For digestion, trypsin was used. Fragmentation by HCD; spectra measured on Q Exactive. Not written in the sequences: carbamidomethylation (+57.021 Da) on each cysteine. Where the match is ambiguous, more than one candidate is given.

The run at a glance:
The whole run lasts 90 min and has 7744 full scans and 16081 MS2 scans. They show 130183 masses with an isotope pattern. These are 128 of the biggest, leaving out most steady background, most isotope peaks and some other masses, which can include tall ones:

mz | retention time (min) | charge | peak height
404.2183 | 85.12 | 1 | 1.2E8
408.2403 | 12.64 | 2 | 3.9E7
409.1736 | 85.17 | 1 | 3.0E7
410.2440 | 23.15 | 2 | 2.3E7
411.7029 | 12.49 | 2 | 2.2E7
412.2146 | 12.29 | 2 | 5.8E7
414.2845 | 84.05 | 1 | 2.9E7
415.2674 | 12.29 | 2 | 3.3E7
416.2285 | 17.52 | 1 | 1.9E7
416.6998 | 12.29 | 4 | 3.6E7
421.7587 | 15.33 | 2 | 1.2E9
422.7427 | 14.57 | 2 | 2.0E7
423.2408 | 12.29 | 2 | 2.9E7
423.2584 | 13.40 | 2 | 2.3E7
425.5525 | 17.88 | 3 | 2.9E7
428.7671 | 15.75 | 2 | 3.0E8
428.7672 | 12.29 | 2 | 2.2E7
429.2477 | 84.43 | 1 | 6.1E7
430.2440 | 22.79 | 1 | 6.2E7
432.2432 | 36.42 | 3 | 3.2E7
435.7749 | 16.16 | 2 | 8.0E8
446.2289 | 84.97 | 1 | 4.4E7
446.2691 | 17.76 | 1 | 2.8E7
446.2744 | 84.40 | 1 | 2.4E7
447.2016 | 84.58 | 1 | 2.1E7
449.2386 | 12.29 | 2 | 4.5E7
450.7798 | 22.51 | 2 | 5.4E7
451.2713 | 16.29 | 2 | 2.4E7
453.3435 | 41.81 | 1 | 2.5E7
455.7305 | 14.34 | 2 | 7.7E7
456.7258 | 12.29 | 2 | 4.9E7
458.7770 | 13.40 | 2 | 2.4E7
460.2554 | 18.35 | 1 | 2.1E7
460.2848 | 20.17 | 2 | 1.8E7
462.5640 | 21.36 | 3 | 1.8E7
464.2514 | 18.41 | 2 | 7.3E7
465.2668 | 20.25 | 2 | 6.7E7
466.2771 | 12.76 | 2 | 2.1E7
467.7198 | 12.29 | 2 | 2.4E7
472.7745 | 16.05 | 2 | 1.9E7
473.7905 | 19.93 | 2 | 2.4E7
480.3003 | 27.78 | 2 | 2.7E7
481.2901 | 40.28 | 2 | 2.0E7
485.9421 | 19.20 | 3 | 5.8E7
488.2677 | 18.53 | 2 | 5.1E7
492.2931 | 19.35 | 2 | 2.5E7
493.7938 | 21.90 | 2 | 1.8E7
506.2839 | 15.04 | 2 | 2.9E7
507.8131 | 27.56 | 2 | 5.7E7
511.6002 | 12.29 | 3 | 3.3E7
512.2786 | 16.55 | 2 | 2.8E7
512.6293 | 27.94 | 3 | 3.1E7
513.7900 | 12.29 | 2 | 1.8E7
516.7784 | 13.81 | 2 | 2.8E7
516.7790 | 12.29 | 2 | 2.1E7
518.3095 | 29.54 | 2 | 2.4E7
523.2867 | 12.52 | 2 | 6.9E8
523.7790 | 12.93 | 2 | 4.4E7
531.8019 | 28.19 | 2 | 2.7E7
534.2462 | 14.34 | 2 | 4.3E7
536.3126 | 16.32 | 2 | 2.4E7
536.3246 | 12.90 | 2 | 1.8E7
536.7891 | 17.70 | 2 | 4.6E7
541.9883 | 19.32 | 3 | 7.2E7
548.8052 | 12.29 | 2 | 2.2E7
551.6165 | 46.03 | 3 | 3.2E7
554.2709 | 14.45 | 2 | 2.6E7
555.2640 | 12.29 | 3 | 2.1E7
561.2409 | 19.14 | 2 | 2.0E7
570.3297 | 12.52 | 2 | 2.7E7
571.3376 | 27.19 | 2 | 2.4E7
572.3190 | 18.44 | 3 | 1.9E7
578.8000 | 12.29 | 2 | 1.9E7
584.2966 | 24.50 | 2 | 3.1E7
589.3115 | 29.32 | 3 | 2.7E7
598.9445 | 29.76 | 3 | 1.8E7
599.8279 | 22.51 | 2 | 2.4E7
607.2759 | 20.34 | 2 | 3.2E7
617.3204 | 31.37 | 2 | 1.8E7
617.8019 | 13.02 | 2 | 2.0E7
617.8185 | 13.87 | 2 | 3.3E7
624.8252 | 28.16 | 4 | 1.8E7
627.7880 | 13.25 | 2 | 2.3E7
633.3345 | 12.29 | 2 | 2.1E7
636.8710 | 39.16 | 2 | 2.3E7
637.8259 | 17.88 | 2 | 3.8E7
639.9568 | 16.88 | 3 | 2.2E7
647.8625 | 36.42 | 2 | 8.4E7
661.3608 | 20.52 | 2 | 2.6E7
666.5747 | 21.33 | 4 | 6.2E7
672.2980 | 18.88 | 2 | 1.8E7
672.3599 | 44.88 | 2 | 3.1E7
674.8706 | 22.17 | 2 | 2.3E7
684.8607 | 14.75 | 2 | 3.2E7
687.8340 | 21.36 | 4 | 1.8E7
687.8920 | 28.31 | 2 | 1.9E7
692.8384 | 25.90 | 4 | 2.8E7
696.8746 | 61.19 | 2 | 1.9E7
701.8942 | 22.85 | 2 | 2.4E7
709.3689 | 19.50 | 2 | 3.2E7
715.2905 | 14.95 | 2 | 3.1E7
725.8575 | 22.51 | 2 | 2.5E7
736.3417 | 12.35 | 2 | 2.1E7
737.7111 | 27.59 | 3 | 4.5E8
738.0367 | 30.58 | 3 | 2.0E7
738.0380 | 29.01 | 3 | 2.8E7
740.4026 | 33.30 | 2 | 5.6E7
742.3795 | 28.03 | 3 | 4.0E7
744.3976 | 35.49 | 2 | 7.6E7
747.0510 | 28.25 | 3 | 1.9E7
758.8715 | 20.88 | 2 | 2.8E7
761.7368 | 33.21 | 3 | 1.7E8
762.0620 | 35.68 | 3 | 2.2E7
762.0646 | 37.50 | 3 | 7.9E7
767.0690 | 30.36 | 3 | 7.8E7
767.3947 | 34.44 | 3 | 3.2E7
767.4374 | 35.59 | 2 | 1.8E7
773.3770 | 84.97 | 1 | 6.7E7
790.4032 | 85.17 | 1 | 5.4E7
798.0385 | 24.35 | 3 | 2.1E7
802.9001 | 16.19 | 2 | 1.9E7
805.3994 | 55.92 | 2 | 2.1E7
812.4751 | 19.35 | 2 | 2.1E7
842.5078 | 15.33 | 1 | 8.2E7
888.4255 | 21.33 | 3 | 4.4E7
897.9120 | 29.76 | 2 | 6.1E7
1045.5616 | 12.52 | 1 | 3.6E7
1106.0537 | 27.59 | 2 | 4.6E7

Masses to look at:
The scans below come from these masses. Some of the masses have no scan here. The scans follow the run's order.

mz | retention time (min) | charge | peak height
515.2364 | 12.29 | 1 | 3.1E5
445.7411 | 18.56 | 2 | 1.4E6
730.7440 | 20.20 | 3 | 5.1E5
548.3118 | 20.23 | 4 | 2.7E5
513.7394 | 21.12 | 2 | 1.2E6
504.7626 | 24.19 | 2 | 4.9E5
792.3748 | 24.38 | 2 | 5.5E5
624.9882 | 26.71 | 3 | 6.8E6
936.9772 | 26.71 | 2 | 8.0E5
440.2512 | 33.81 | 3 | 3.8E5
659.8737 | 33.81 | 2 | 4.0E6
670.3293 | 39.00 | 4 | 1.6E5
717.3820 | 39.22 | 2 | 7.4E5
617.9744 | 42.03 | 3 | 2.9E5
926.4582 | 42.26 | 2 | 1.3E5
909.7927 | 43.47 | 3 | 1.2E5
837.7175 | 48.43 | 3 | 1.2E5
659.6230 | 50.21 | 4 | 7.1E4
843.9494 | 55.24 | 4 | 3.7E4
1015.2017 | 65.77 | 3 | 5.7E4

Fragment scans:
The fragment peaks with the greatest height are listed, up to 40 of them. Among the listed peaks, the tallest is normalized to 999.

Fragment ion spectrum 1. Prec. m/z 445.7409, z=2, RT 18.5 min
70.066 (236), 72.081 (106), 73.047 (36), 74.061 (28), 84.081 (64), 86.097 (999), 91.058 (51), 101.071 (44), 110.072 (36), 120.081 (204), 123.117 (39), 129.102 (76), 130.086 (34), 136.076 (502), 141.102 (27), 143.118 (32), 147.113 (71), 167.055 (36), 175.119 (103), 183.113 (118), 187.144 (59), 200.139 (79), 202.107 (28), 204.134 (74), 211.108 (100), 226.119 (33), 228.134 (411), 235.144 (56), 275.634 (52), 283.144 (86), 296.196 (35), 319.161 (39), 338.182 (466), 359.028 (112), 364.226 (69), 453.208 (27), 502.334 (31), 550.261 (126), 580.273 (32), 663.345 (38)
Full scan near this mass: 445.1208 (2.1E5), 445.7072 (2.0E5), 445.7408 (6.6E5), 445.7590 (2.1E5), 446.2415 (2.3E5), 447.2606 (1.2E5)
Leading candidate: LNLPDYR
Probability correct: 99%
Assigned peaks: 70.066 -> Imm-P; 86.097 -> Imm-L/I; 136.076 -> Imm-Y; 175.119 -> y1; 200.139 -> a2; 211.108 -> b2-NH3; 228.134 -> b2; 275.634 -> y4^2; 338.182 -> y2; 453.208 -> y3; 550.261 -> y4; 663.345 -> y5

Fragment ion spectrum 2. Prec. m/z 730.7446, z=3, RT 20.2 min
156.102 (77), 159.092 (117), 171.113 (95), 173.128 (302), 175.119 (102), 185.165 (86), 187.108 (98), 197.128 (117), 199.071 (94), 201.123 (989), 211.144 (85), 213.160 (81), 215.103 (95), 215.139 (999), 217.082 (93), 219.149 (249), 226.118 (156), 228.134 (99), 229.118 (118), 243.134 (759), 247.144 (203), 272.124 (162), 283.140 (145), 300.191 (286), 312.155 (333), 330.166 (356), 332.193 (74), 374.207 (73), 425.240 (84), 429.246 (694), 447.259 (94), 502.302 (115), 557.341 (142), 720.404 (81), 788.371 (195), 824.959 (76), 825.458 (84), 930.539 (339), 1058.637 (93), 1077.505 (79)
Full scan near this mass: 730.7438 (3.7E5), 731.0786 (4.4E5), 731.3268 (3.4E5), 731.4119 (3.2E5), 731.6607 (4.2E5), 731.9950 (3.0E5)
Leading candidate: IESLVFVQTDKPIYKPGQK
Probability correct: 99%
Assigned peaks: 173.128 -> internal-SL-CO; 185.165 -> internal-LV-CO; 199.071 -> internal-ES-H2O; 201.123 -> internal-SL; 211.144 -> internal-PI; 213.160 -> internal-LV; 215.139 -> a2; 217.082 -> internal-ES; 219.149 -> internal-VF-CO; 228.134 -> internal-VQ; 243.134 -> b2; 247.144 -> internal-VF; 283.140 -> internal-PGQ; 300.191 -> internal-SLV; 312.155 -> b3-H2O; 330.166 -> b3; 332.193 -> y3; 374.207 -> internal-PIY; 425.240 -> b4-H2O; 429.246 -> y4; 447.259 -> internal-SLVF; 502.302 -> internal-KPIY; 557.341 -> y5; 720.404 -> y6; 824.959 -> y14^2; 825.458 -> y14^2+i; 930.539 -> y8; 1058.637 -> y9

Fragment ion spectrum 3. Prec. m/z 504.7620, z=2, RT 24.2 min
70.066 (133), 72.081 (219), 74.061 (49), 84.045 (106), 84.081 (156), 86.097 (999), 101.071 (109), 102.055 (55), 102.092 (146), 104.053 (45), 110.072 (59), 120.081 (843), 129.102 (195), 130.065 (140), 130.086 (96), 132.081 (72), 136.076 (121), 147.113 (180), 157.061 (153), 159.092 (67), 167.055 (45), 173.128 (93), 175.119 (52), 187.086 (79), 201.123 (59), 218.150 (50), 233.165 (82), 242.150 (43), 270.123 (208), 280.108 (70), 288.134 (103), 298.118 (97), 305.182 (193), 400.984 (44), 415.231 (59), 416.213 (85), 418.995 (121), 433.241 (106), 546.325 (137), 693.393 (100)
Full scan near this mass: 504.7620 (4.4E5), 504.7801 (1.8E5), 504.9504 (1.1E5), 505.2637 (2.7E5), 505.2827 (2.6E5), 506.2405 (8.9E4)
Leading candidate: EWFLQSAK
Probability correct: 98%
Assigned peaks: 84.045 -> Imm-E-H2O; 84.081 -> Imm-K-NH3; 86.097 -> Imm-L/I; 101.071 -> Imm-Q; 102.055 -> a1; 120.081 -> Imm-F; 129.102 -> y1-H2O; 130.086 -> y1-NH3; 147.113 -> y1; 159.092 -> Imm-W; 201.123 -> y2-NH3; 218.150 -> y2; 242.150 -> internal-LQ; 288.134 -> a2; 298.118 -> b2-H2O; 305.182 -> y3; 415.231 -> y4-H2O; 416.213 -> y4-NH3; 433.241 -> y4; 546.325 -> y5; 693.393 -> y6

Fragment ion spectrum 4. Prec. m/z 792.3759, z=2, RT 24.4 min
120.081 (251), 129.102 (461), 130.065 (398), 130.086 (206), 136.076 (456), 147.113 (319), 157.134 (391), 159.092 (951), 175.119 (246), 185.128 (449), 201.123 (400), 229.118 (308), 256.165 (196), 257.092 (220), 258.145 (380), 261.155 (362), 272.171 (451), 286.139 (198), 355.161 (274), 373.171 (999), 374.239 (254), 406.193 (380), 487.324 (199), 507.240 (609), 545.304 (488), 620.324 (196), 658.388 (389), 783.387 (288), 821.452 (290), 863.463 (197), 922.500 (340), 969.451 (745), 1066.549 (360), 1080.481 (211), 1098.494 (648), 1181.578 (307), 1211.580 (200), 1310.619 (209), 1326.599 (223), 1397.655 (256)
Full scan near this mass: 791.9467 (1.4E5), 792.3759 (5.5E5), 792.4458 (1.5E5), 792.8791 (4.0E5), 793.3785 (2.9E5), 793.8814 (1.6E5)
Leading candidate: WSEDGSTYLSSVPR
Probability correct: 99%
Assigned peaks: 136.076 -> Imm-Y; 159.092 -> Imm-W; 175.119 -> y1; 272.171 -> y2; 545.304 -> y5; 658.388 -> y6; 821.452 -> y7; 922.500 -> y8; 1066.549 -> y10; 1181.578 -> y11; 1310.619 -> y12; 1397.655 -> y13

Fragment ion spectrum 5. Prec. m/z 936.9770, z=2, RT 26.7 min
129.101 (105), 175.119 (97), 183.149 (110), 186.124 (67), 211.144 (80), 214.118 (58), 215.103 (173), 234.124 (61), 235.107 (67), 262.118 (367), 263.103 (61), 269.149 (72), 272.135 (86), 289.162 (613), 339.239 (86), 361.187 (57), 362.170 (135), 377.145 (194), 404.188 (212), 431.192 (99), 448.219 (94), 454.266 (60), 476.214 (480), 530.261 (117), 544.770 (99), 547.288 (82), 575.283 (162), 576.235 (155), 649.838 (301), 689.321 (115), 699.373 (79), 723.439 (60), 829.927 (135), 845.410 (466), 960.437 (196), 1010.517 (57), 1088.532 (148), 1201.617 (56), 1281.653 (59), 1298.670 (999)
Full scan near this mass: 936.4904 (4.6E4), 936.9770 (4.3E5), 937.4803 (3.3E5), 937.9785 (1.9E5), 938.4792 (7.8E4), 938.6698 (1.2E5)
Leading candidate: VDFNVPIKDGVIGDDNR
Probability correct: 99%
Assigned peaks: 175.119 -> y1; 183.149 -> internal-PI-CO; 186.124 -> internal-NV-CO; 211.144 -> internal-PI; 214.118 -> internal-NV; 215.103 -> b2; 234.124 -> internal-FN-CO; 235.107 -> internal-DF-CO; 262.118 -> internal-FN; 263.103 -> internal-DF; 272.135 -> y2-NH3; 289.162 -> y2; 339.239 -> internal-PIK; 361.187 -> internal-FNV; 362.170 -> b3; 377.145 -> internal-DFN; 404.188 -> y3; 448.219 -> a4; 454.266 -> internal-PIKD; 476.214 -> b4; 544.770 -> y10^2; 547.288 -> a5; 575.283 -> b5; 576.235 -> y5; 649.838 -> y12^2; 689.321 -> y6; 699.373 -> y13^2; 829.927 -> y15^2; 845.410 -> y8; 960.437 -> y9; 1088.532 -> y10; 1201.617 -> y11; 1281.653 -> y12-NH3; 1298.670 -> y12

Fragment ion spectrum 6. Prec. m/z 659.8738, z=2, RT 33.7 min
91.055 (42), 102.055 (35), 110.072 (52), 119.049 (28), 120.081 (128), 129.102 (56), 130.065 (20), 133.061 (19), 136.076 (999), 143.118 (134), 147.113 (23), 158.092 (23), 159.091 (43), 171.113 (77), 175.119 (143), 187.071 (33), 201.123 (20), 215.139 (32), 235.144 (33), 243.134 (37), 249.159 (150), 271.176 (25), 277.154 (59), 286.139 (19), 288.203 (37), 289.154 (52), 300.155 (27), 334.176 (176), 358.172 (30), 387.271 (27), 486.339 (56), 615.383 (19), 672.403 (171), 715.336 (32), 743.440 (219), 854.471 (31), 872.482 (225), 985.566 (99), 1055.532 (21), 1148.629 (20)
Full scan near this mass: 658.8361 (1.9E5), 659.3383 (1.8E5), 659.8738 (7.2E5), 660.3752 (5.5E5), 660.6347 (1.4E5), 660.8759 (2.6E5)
Leading candidate: GLYLEAGEVVLR
Probability correct: 99%
Assigned peaks: 102.055 -> Imm-E; 136.076 -> Imm-Y; 143.118 -> a2; 158.092 -> y1-NH3; 171.113 -> b2; 175.119 -> y1; 187.071 -> internal-GE; 215.139 -> internal-LE-CO; 243.134 -> internal-LE; 249.159 -> internal-LY-CO; 271.176 -> y2-NH3; 277.154 -> internal-LY; 286.139 -> internal-GEV; 288.203 -> y2; 334.176 -> b3; 387.271 -> y3; 486.339 -> y4; 615.383 -> y5; 672.403 -> y6; 743.440 -> y7; 854.471 -> y8-H2O; 872.482 -> y8; 985.566 -> y9; 1148.629 -> y10

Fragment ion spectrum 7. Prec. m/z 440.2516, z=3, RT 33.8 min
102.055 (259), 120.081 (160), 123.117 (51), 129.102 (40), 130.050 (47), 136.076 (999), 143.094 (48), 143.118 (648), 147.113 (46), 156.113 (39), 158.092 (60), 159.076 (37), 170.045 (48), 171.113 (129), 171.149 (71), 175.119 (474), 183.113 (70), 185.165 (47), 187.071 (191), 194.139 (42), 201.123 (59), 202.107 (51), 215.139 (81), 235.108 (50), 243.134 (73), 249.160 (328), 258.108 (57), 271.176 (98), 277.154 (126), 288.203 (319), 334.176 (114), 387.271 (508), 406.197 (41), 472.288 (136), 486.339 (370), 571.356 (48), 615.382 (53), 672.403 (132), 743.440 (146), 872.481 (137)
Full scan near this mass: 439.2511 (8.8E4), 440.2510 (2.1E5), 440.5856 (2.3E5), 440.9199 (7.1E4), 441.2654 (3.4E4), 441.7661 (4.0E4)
Same neutral mass as scan 6, at another charge and at about the same time. The peaks in common include that scan's y1, y2, y3, y4, y5, y6, y7 and y8.
Leading candidate: GLYLEAGEVVLR
Probability correct: 99%
Assigned peaks: 102.055 -> Imm-E; 136.076 -> Imm-Y; 143.118 -> a2; 158.092 -> y1-NH3; 159.076 -> internal-GE-CO; 171.113 -> b2; 175.119 -> y1; 187.071 -> internal-GE; 194.139 -> y3^2; 215.139 -> internal-LE-CO; 243.134 -> internal-LE; 249.160 -> internal-LY-CO; 258.108 -> internal-EAG; 271.176 -> y2-NH3; 277.154 -> internal-LY; 288.203 -> y2; 334.176 -> b3; 387.271 -> y3; 406.197 -> internal-YLE; 486.339 -> y4; 615.382 -> y5; 672.403 -> y6; 743.440 -> y7; 872.481 -> y8

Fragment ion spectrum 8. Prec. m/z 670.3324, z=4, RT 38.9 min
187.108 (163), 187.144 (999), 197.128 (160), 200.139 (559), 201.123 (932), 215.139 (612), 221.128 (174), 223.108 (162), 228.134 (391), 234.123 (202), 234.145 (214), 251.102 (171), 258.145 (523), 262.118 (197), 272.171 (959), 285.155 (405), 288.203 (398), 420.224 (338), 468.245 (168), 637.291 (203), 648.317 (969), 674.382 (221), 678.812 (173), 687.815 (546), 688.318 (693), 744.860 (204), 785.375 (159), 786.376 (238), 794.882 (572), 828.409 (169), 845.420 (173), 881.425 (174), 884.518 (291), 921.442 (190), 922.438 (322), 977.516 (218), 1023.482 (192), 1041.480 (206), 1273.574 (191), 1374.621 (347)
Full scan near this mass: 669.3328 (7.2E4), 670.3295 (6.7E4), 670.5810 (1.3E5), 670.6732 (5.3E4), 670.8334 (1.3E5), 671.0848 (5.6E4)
Leading candidate: SLGLNLDDYVTITSYTHHPMWSK
Probability correct: 99%
Assigned peaks: 187.144 -> internal-TI-CO; 197.128 -> internal-TI-H2O; 200.139 -> internal-LN-CO; 201.123 -> b2; 215.139 -> internal-TI; 223.108 -> internal-SY-CO; 228.134 -> internal-LN; 234.145 -> y2; 251.102 -> internal-SY; 258.145 -> b3; 285.155 -> internal-GLN; 420.224 -> y3; 468.245 -> b5-NH3; 637.291 -> y10^2; 648.317 -> y5; 678.812 -> y11-H2O^2; 687.815 -> y11^2; 688.318 -> y11^2+i; 785.375 -> y6; 794.882 -> y13^2; 828.409 -> b8; 922.438 -> y7; 1023.482 -> y8; 1273.574 -> y10; 1374.621 -> y11

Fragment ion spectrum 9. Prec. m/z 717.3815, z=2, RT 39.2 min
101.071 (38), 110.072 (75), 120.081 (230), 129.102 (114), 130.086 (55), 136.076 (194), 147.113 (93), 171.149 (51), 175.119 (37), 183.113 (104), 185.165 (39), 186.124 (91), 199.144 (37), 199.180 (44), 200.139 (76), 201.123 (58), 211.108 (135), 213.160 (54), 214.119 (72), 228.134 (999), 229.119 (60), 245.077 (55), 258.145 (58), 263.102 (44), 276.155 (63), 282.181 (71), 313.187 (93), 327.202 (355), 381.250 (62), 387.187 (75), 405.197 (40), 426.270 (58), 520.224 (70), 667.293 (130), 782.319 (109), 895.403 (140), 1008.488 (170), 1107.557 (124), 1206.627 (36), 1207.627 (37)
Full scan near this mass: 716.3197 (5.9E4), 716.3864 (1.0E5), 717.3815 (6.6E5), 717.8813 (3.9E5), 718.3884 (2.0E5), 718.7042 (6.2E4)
Leading candidate: INVVILDFDEEK
Probability correct: 99%
Assigned peaks: 120.081 -> Imm-F; 129.102 -> y1-H2O; 130.086 -> y1-NH3; 147.113 -> y1; 171.149 -> internal-VV-CO; 185.165 -> internal-VI-CO; 186.124 -> internal-NV-CO; 199.144 -> internal-VV; 200.139 -> a2; 201.123 -> internal-LD-CO; 211.108 -> b2-NH3; 213.160 -> internal-VI; 214.119 -> internal-NV; 228.134 -> b2; 229.119 -> internal-LD; 245.077 -> internal-DE; 258.145 -> y2-H2O; 263.102 -> internal-DF; 276.155 -> y2; 313.187 -> internal-NVV; 327.202 -> b3; 387.187 -> y3-H2O; 405.197 -> y3; 426.270 -> b4; 520.224 -> y4; 667.293 -> y5; 782.319 -> y6; 895.403 -> y7; 1008.488 -> y8; 1107.557 -> y9; 1206.627 -> y10; 1207.627 -> y10+i

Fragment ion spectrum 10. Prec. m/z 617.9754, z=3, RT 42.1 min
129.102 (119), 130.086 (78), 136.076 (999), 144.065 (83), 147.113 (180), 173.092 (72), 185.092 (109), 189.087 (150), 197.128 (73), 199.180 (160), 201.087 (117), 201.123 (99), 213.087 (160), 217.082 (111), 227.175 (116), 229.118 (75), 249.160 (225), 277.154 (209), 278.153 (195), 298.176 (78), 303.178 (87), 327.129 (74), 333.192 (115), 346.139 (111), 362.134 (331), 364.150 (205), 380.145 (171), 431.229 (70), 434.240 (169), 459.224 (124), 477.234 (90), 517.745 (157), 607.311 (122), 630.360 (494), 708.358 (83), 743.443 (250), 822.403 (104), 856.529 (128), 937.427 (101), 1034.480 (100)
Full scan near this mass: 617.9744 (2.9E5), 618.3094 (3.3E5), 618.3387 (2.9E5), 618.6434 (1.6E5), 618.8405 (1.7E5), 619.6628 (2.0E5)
Leading candidate: EAYLLLDPDNTSLEMK
Probability correct: 99%
Assigned peaks: 129.102 -> y1-H2O; 130.086 -> y1-NH3; 136.076 -> Imm-Y; 147.113 -> y1; 173.092 -> a2; 185.092 -> internal-DP-CO; 189.087 -> internal-TS; 199.180 -> internal-LL-CO; 201.087 -> b2; 201.123 -> internal-SL; 213.087 -> internal-DP; 227.175 -> internal-LL; 229.118 -> internal-LD; 249.160 -> internal-YL-CO; 277.154 -> internal-YL; 278.153 -> y2; 327.129 -> internal-PDN; 346.139 -> b3-H2O; 364.150 -> b3; 459.224 -> b4-H2O; 477.234 -> b4; 517.745 -> y9^2; 607.311 -> y5; 708.358 -> y6; 822.403 -> y7; 937.427 -> y8; 1034.480 -> y9

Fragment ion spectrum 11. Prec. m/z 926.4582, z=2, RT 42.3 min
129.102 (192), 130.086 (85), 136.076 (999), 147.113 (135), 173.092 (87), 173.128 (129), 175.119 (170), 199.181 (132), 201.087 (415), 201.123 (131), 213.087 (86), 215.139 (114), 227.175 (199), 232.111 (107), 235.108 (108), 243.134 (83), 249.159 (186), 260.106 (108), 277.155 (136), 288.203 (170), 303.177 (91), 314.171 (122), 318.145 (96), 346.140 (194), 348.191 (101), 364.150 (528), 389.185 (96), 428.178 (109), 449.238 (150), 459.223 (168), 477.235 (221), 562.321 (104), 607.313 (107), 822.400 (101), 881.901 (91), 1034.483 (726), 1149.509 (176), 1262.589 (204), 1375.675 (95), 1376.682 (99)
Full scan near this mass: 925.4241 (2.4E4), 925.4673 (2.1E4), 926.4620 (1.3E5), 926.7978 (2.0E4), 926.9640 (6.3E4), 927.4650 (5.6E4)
Same neutral mass as scan 10, at another charge and at about the same time. Shared peaks include that scan's b2, b3, b4, y1, y5, y7 and y9.
Leading candidate: EAYLLLDPDNTSLEMK
Probability correct: 99%
Assigned peaks: 129.102 -> y1-H2O; 130.086 -> y1-NH3; 136.076 -> Imm-Y; 147.113 -> y1; 173.092 -> a2; 173.128 -> internal-SL-CO; 199.181 -> internal-LL-CO; 201.087 -> b2; 201.123 -> internal-SL; 213.087 -> internal-DP; 215.139 -> internal-LE-CO; 227.175 -> internal-LL; 235.108 -> internal-AY; 243.134 -> internal-LE; 249.159 -> internal-YL-CO; 277.155 -> internal-YL; 346.140 -> b3-H2O; 348.191 -> internal-AYL; 364.150 -> b3; 389.185 -> y3-H2O; 428.178 -> internal-PDNT; 449.238 -> a4; 459.223 -> b4-H2O; 477.235 -> b4; 607.313 -> y5; 822.400 -> y7; 1034.483 -> y9; 1149.509 -> y10; 1262.589 -> y11; 1375.675 -> y12; 1376.682 -> y12+i

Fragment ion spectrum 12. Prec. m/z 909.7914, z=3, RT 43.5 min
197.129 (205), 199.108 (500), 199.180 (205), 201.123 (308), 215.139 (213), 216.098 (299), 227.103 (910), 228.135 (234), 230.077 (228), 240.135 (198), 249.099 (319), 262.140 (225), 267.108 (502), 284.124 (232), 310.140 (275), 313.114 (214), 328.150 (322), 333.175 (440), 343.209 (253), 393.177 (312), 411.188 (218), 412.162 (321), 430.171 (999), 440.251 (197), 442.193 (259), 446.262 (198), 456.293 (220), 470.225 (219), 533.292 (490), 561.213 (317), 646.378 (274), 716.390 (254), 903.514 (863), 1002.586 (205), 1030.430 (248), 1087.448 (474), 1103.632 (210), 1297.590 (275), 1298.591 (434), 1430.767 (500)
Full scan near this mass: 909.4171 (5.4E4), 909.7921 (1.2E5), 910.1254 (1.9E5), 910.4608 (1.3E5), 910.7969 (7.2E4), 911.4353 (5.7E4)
Leading candidate: EHYMPATAEGPLPETTVGSLLSIADK
Probability correct: 99%
Assigned peaks: 199.108 -> internal-PE-CO; 201.123 -> internal-TV; 227.103 -> internal-PE; 249.099 -> b2-H2O; 262.140 -> y2; 267.108 -> b2; 284.124 -> internal-EGP; 310.140 -> internal-PET-H2O; 328.150 -> internal-PET; 333.175 -> y3; 412.162 -> b3-H2O; 430.171 -> b3; 442.193 -> b8-H2O^2; 446.262 -> y4; 470.225 -> internal-PATAE; 533.292 -> y5; 561.213 -> b4; 646.378 -> y6; 903.514 -> y9; 1002.586 -> y10; 1030.430 -> b9; 1087.448 -> b10; 1103.632 -> y11; 1297.590 -> b12; 1298.591 -> b12+i; 1430.767 -> y14

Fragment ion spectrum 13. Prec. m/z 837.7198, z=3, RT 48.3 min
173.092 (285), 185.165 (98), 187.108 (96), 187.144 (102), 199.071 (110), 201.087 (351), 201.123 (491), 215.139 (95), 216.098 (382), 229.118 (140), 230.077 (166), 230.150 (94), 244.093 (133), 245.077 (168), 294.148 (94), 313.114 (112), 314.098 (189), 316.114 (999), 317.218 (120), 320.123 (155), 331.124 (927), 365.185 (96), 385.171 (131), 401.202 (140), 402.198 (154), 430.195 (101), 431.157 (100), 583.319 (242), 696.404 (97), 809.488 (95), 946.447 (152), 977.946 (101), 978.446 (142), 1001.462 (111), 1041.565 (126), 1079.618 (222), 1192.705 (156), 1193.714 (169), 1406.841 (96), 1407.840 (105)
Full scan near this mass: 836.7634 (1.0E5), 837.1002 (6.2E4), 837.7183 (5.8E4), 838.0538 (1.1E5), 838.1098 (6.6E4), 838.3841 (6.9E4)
Leading candidate: AEDIQGFDIDSSINHFLDEAM[Oxidation]K
Probability correct: 35%
Also possible: AEDIQGFDIDSSINHFLDESMK [20%]
Assigned peaks, taking the likeliest candidate: 173.092 -> a2; 201.087 -> b2; 230.150 -> y2-CH4SO; 294.148 -> y2; 316.114 -> b3; 320.123 -> internal-GFD; 365.185 -> y3; 402.198 -> internal-SSIN; 977.946 -> y17^2; 978.446 -> y17^2+i

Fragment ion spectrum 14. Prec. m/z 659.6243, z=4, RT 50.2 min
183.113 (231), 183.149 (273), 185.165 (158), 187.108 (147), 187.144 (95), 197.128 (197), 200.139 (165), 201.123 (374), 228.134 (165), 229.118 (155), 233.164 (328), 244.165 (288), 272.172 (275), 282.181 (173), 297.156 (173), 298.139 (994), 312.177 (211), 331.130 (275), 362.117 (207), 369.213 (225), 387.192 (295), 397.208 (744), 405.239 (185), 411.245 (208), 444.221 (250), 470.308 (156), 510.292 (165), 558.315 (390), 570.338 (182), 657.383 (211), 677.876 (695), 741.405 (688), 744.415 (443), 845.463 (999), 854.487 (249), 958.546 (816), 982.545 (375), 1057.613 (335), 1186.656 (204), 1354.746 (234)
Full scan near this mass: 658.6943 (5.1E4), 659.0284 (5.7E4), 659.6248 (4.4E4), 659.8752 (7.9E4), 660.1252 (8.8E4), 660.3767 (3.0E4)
Leading candidate: KGVWVNGLQVSLPAEVLTSVFVHR
Probability correct: 99%
Assigned peaks: 183.113 -> internal-SL-H2O; 187.108 -> internal-VS; 200.139 -> internal-QV-CO; 201.123 -> internal-SL; 228.134 -> internal-QV; 229.118 -> internal-EV; 282.181 -> internal-LPA; 298.139 -> internal-PAE; 312.177 -> y2; 369.213 -> internal-SLPA; 397.208 -> internal-PAEV; 411.245 -> y3; 510.292 -> internal-PAEVL; 558.315 -> y4; 570.338 -> b5; 657.383 -> y5; 677.876 -> y12^2; 741.405 -> b7; 744.415 -> y6; 845.463 -> y7; 854.487 -> b8; 958.546 -> y8; 982.545 -> b9; 1057.613 -> y9; 1186.656 -> y10; 1354.746 -> y12

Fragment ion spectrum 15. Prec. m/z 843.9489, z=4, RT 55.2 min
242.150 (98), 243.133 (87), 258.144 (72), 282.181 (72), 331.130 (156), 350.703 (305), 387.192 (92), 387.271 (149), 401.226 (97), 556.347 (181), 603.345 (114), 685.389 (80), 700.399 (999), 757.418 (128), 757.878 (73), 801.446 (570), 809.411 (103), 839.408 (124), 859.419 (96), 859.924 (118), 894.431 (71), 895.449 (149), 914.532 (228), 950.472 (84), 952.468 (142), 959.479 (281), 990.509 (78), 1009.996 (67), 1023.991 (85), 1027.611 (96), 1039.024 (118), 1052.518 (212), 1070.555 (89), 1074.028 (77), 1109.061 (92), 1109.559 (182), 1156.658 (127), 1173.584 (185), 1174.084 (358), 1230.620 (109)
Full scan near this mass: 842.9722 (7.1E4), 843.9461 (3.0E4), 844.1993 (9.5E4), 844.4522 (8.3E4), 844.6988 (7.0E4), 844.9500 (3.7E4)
Leading candidate: VTVGSVEHPMLPEHYIQWIELLTPTDVLR
Probability correct: 90%
Assigned peaks: 242.150 -> internal-IQ; 243.133 -> internal-IE; 258.144 -> internal-TVG; 282.181 -> b3-H2O; 350.703 -> y6^2; 387.271 -> y3; 401.226 -> y7^2; 603.345 -> y5; 700.399 -> y6; 801.446 -> y7; 809.411 -> b8; 895.449 -> b16^2; 914.532 -> y8; 950.472 -> b17-H2O^2; 959.479 -> b17^2; 1027.611 -> y9; 1052.518 -> b18^2; 1109.061 -> b19^2; 1109.559 -> b19^2+i; 1156.658 -> y10; 1173.584 -> b20^2; 1174.084 -> b20^2+i

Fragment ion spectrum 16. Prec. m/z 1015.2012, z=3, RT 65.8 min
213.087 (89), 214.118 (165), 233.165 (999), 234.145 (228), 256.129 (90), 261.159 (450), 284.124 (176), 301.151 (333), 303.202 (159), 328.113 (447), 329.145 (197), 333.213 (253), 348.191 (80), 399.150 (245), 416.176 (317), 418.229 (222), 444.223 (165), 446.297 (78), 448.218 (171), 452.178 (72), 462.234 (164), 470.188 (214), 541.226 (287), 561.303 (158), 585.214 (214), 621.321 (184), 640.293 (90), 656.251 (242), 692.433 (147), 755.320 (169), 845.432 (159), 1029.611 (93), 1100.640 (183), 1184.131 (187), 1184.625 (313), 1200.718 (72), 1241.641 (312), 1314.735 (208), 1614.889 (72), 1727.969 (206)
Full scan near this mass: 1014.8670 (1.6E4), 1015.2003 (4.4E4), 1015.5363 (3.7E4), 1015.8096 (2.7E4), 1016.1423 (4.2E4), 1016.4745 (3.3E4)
Leading candidate: FISNVDPDDAAGVLNSIDVAHSIFVLVSK isolated at M+1
Probability correct: 90%
Assigned peaks: 213.087 -> internal-DP; 214.118 -> internal-NV; 233.165 -> a2; 234.145 -> y2; 261.159 -> b2; 301.151 -> internal-SNV; 328.113 -> internal-DPD; 329.145 -> internal-NVD; 333.213 -> y3; 348.191 -> b3; 399.150 -> internal-PDDA; 416.176 -> internal-SNVD; 444.223 -> b4-H2O; 446.297 -> y4; 462.234 -> b4; 470.188 -> internal-PDDAA; 561.303 -> b5; 692.433 -> y6; 1029.611 -> y9; 1100.640 -> y10; 1184.131 -> y23^2; 1184.625 -> y23^2+i; 1241.641 -> y24^2; 1314.735 -> y12

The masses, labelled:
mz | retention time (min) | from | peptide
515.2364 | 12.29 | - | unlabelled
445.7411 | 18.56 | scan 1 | LNLPDYR
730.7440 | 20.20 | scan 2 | IESLVFVQTDKPIYKPGQK
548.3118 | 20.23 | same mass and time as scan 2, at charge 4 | IESLVFVQTDKPIYKPGQK
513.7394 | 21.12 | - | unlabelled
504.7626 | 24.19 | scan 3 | EWFLQSAK
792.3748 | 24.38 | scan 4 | WSEDGSTYLSSVPR
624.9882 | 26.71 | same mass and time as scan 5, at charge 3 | VDFNVPIKDGVIGDDNR
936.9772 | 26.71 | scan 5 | VDFNVPIKDGVIGDDNR
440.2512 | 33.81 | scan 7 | GLYLEAGEVVLR
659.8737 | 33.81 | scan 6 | GLYLEAGEVVLR
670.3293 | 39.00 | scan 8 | SLGLNLDDYVTITSYTHHPMWSK
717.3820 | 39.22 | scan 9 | INVVILDFDEEK
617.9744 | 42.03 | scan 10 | EAYLLLDPDNTSLEMK
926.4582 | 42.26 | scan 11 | EAYLLLDPDNTSLEMK
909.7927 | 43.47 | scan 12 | EHYMPATAEGPLPETTVGSLLSIADK
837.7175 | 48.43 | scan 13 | AEDIQGFDIDSSINHFLDEAM[Oxidation]K (only a guess)
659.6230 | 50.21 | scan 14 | KGVWVNGLQVSLPAEVLTSVFVHR
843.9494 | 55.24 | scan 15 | VTVGSVEHPMLPEHYIQWIELLTPTDVLR
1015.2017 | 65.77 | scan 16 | FISNVDPDDAAGVLNSIDVAHSIFVLVSK isolated at M+1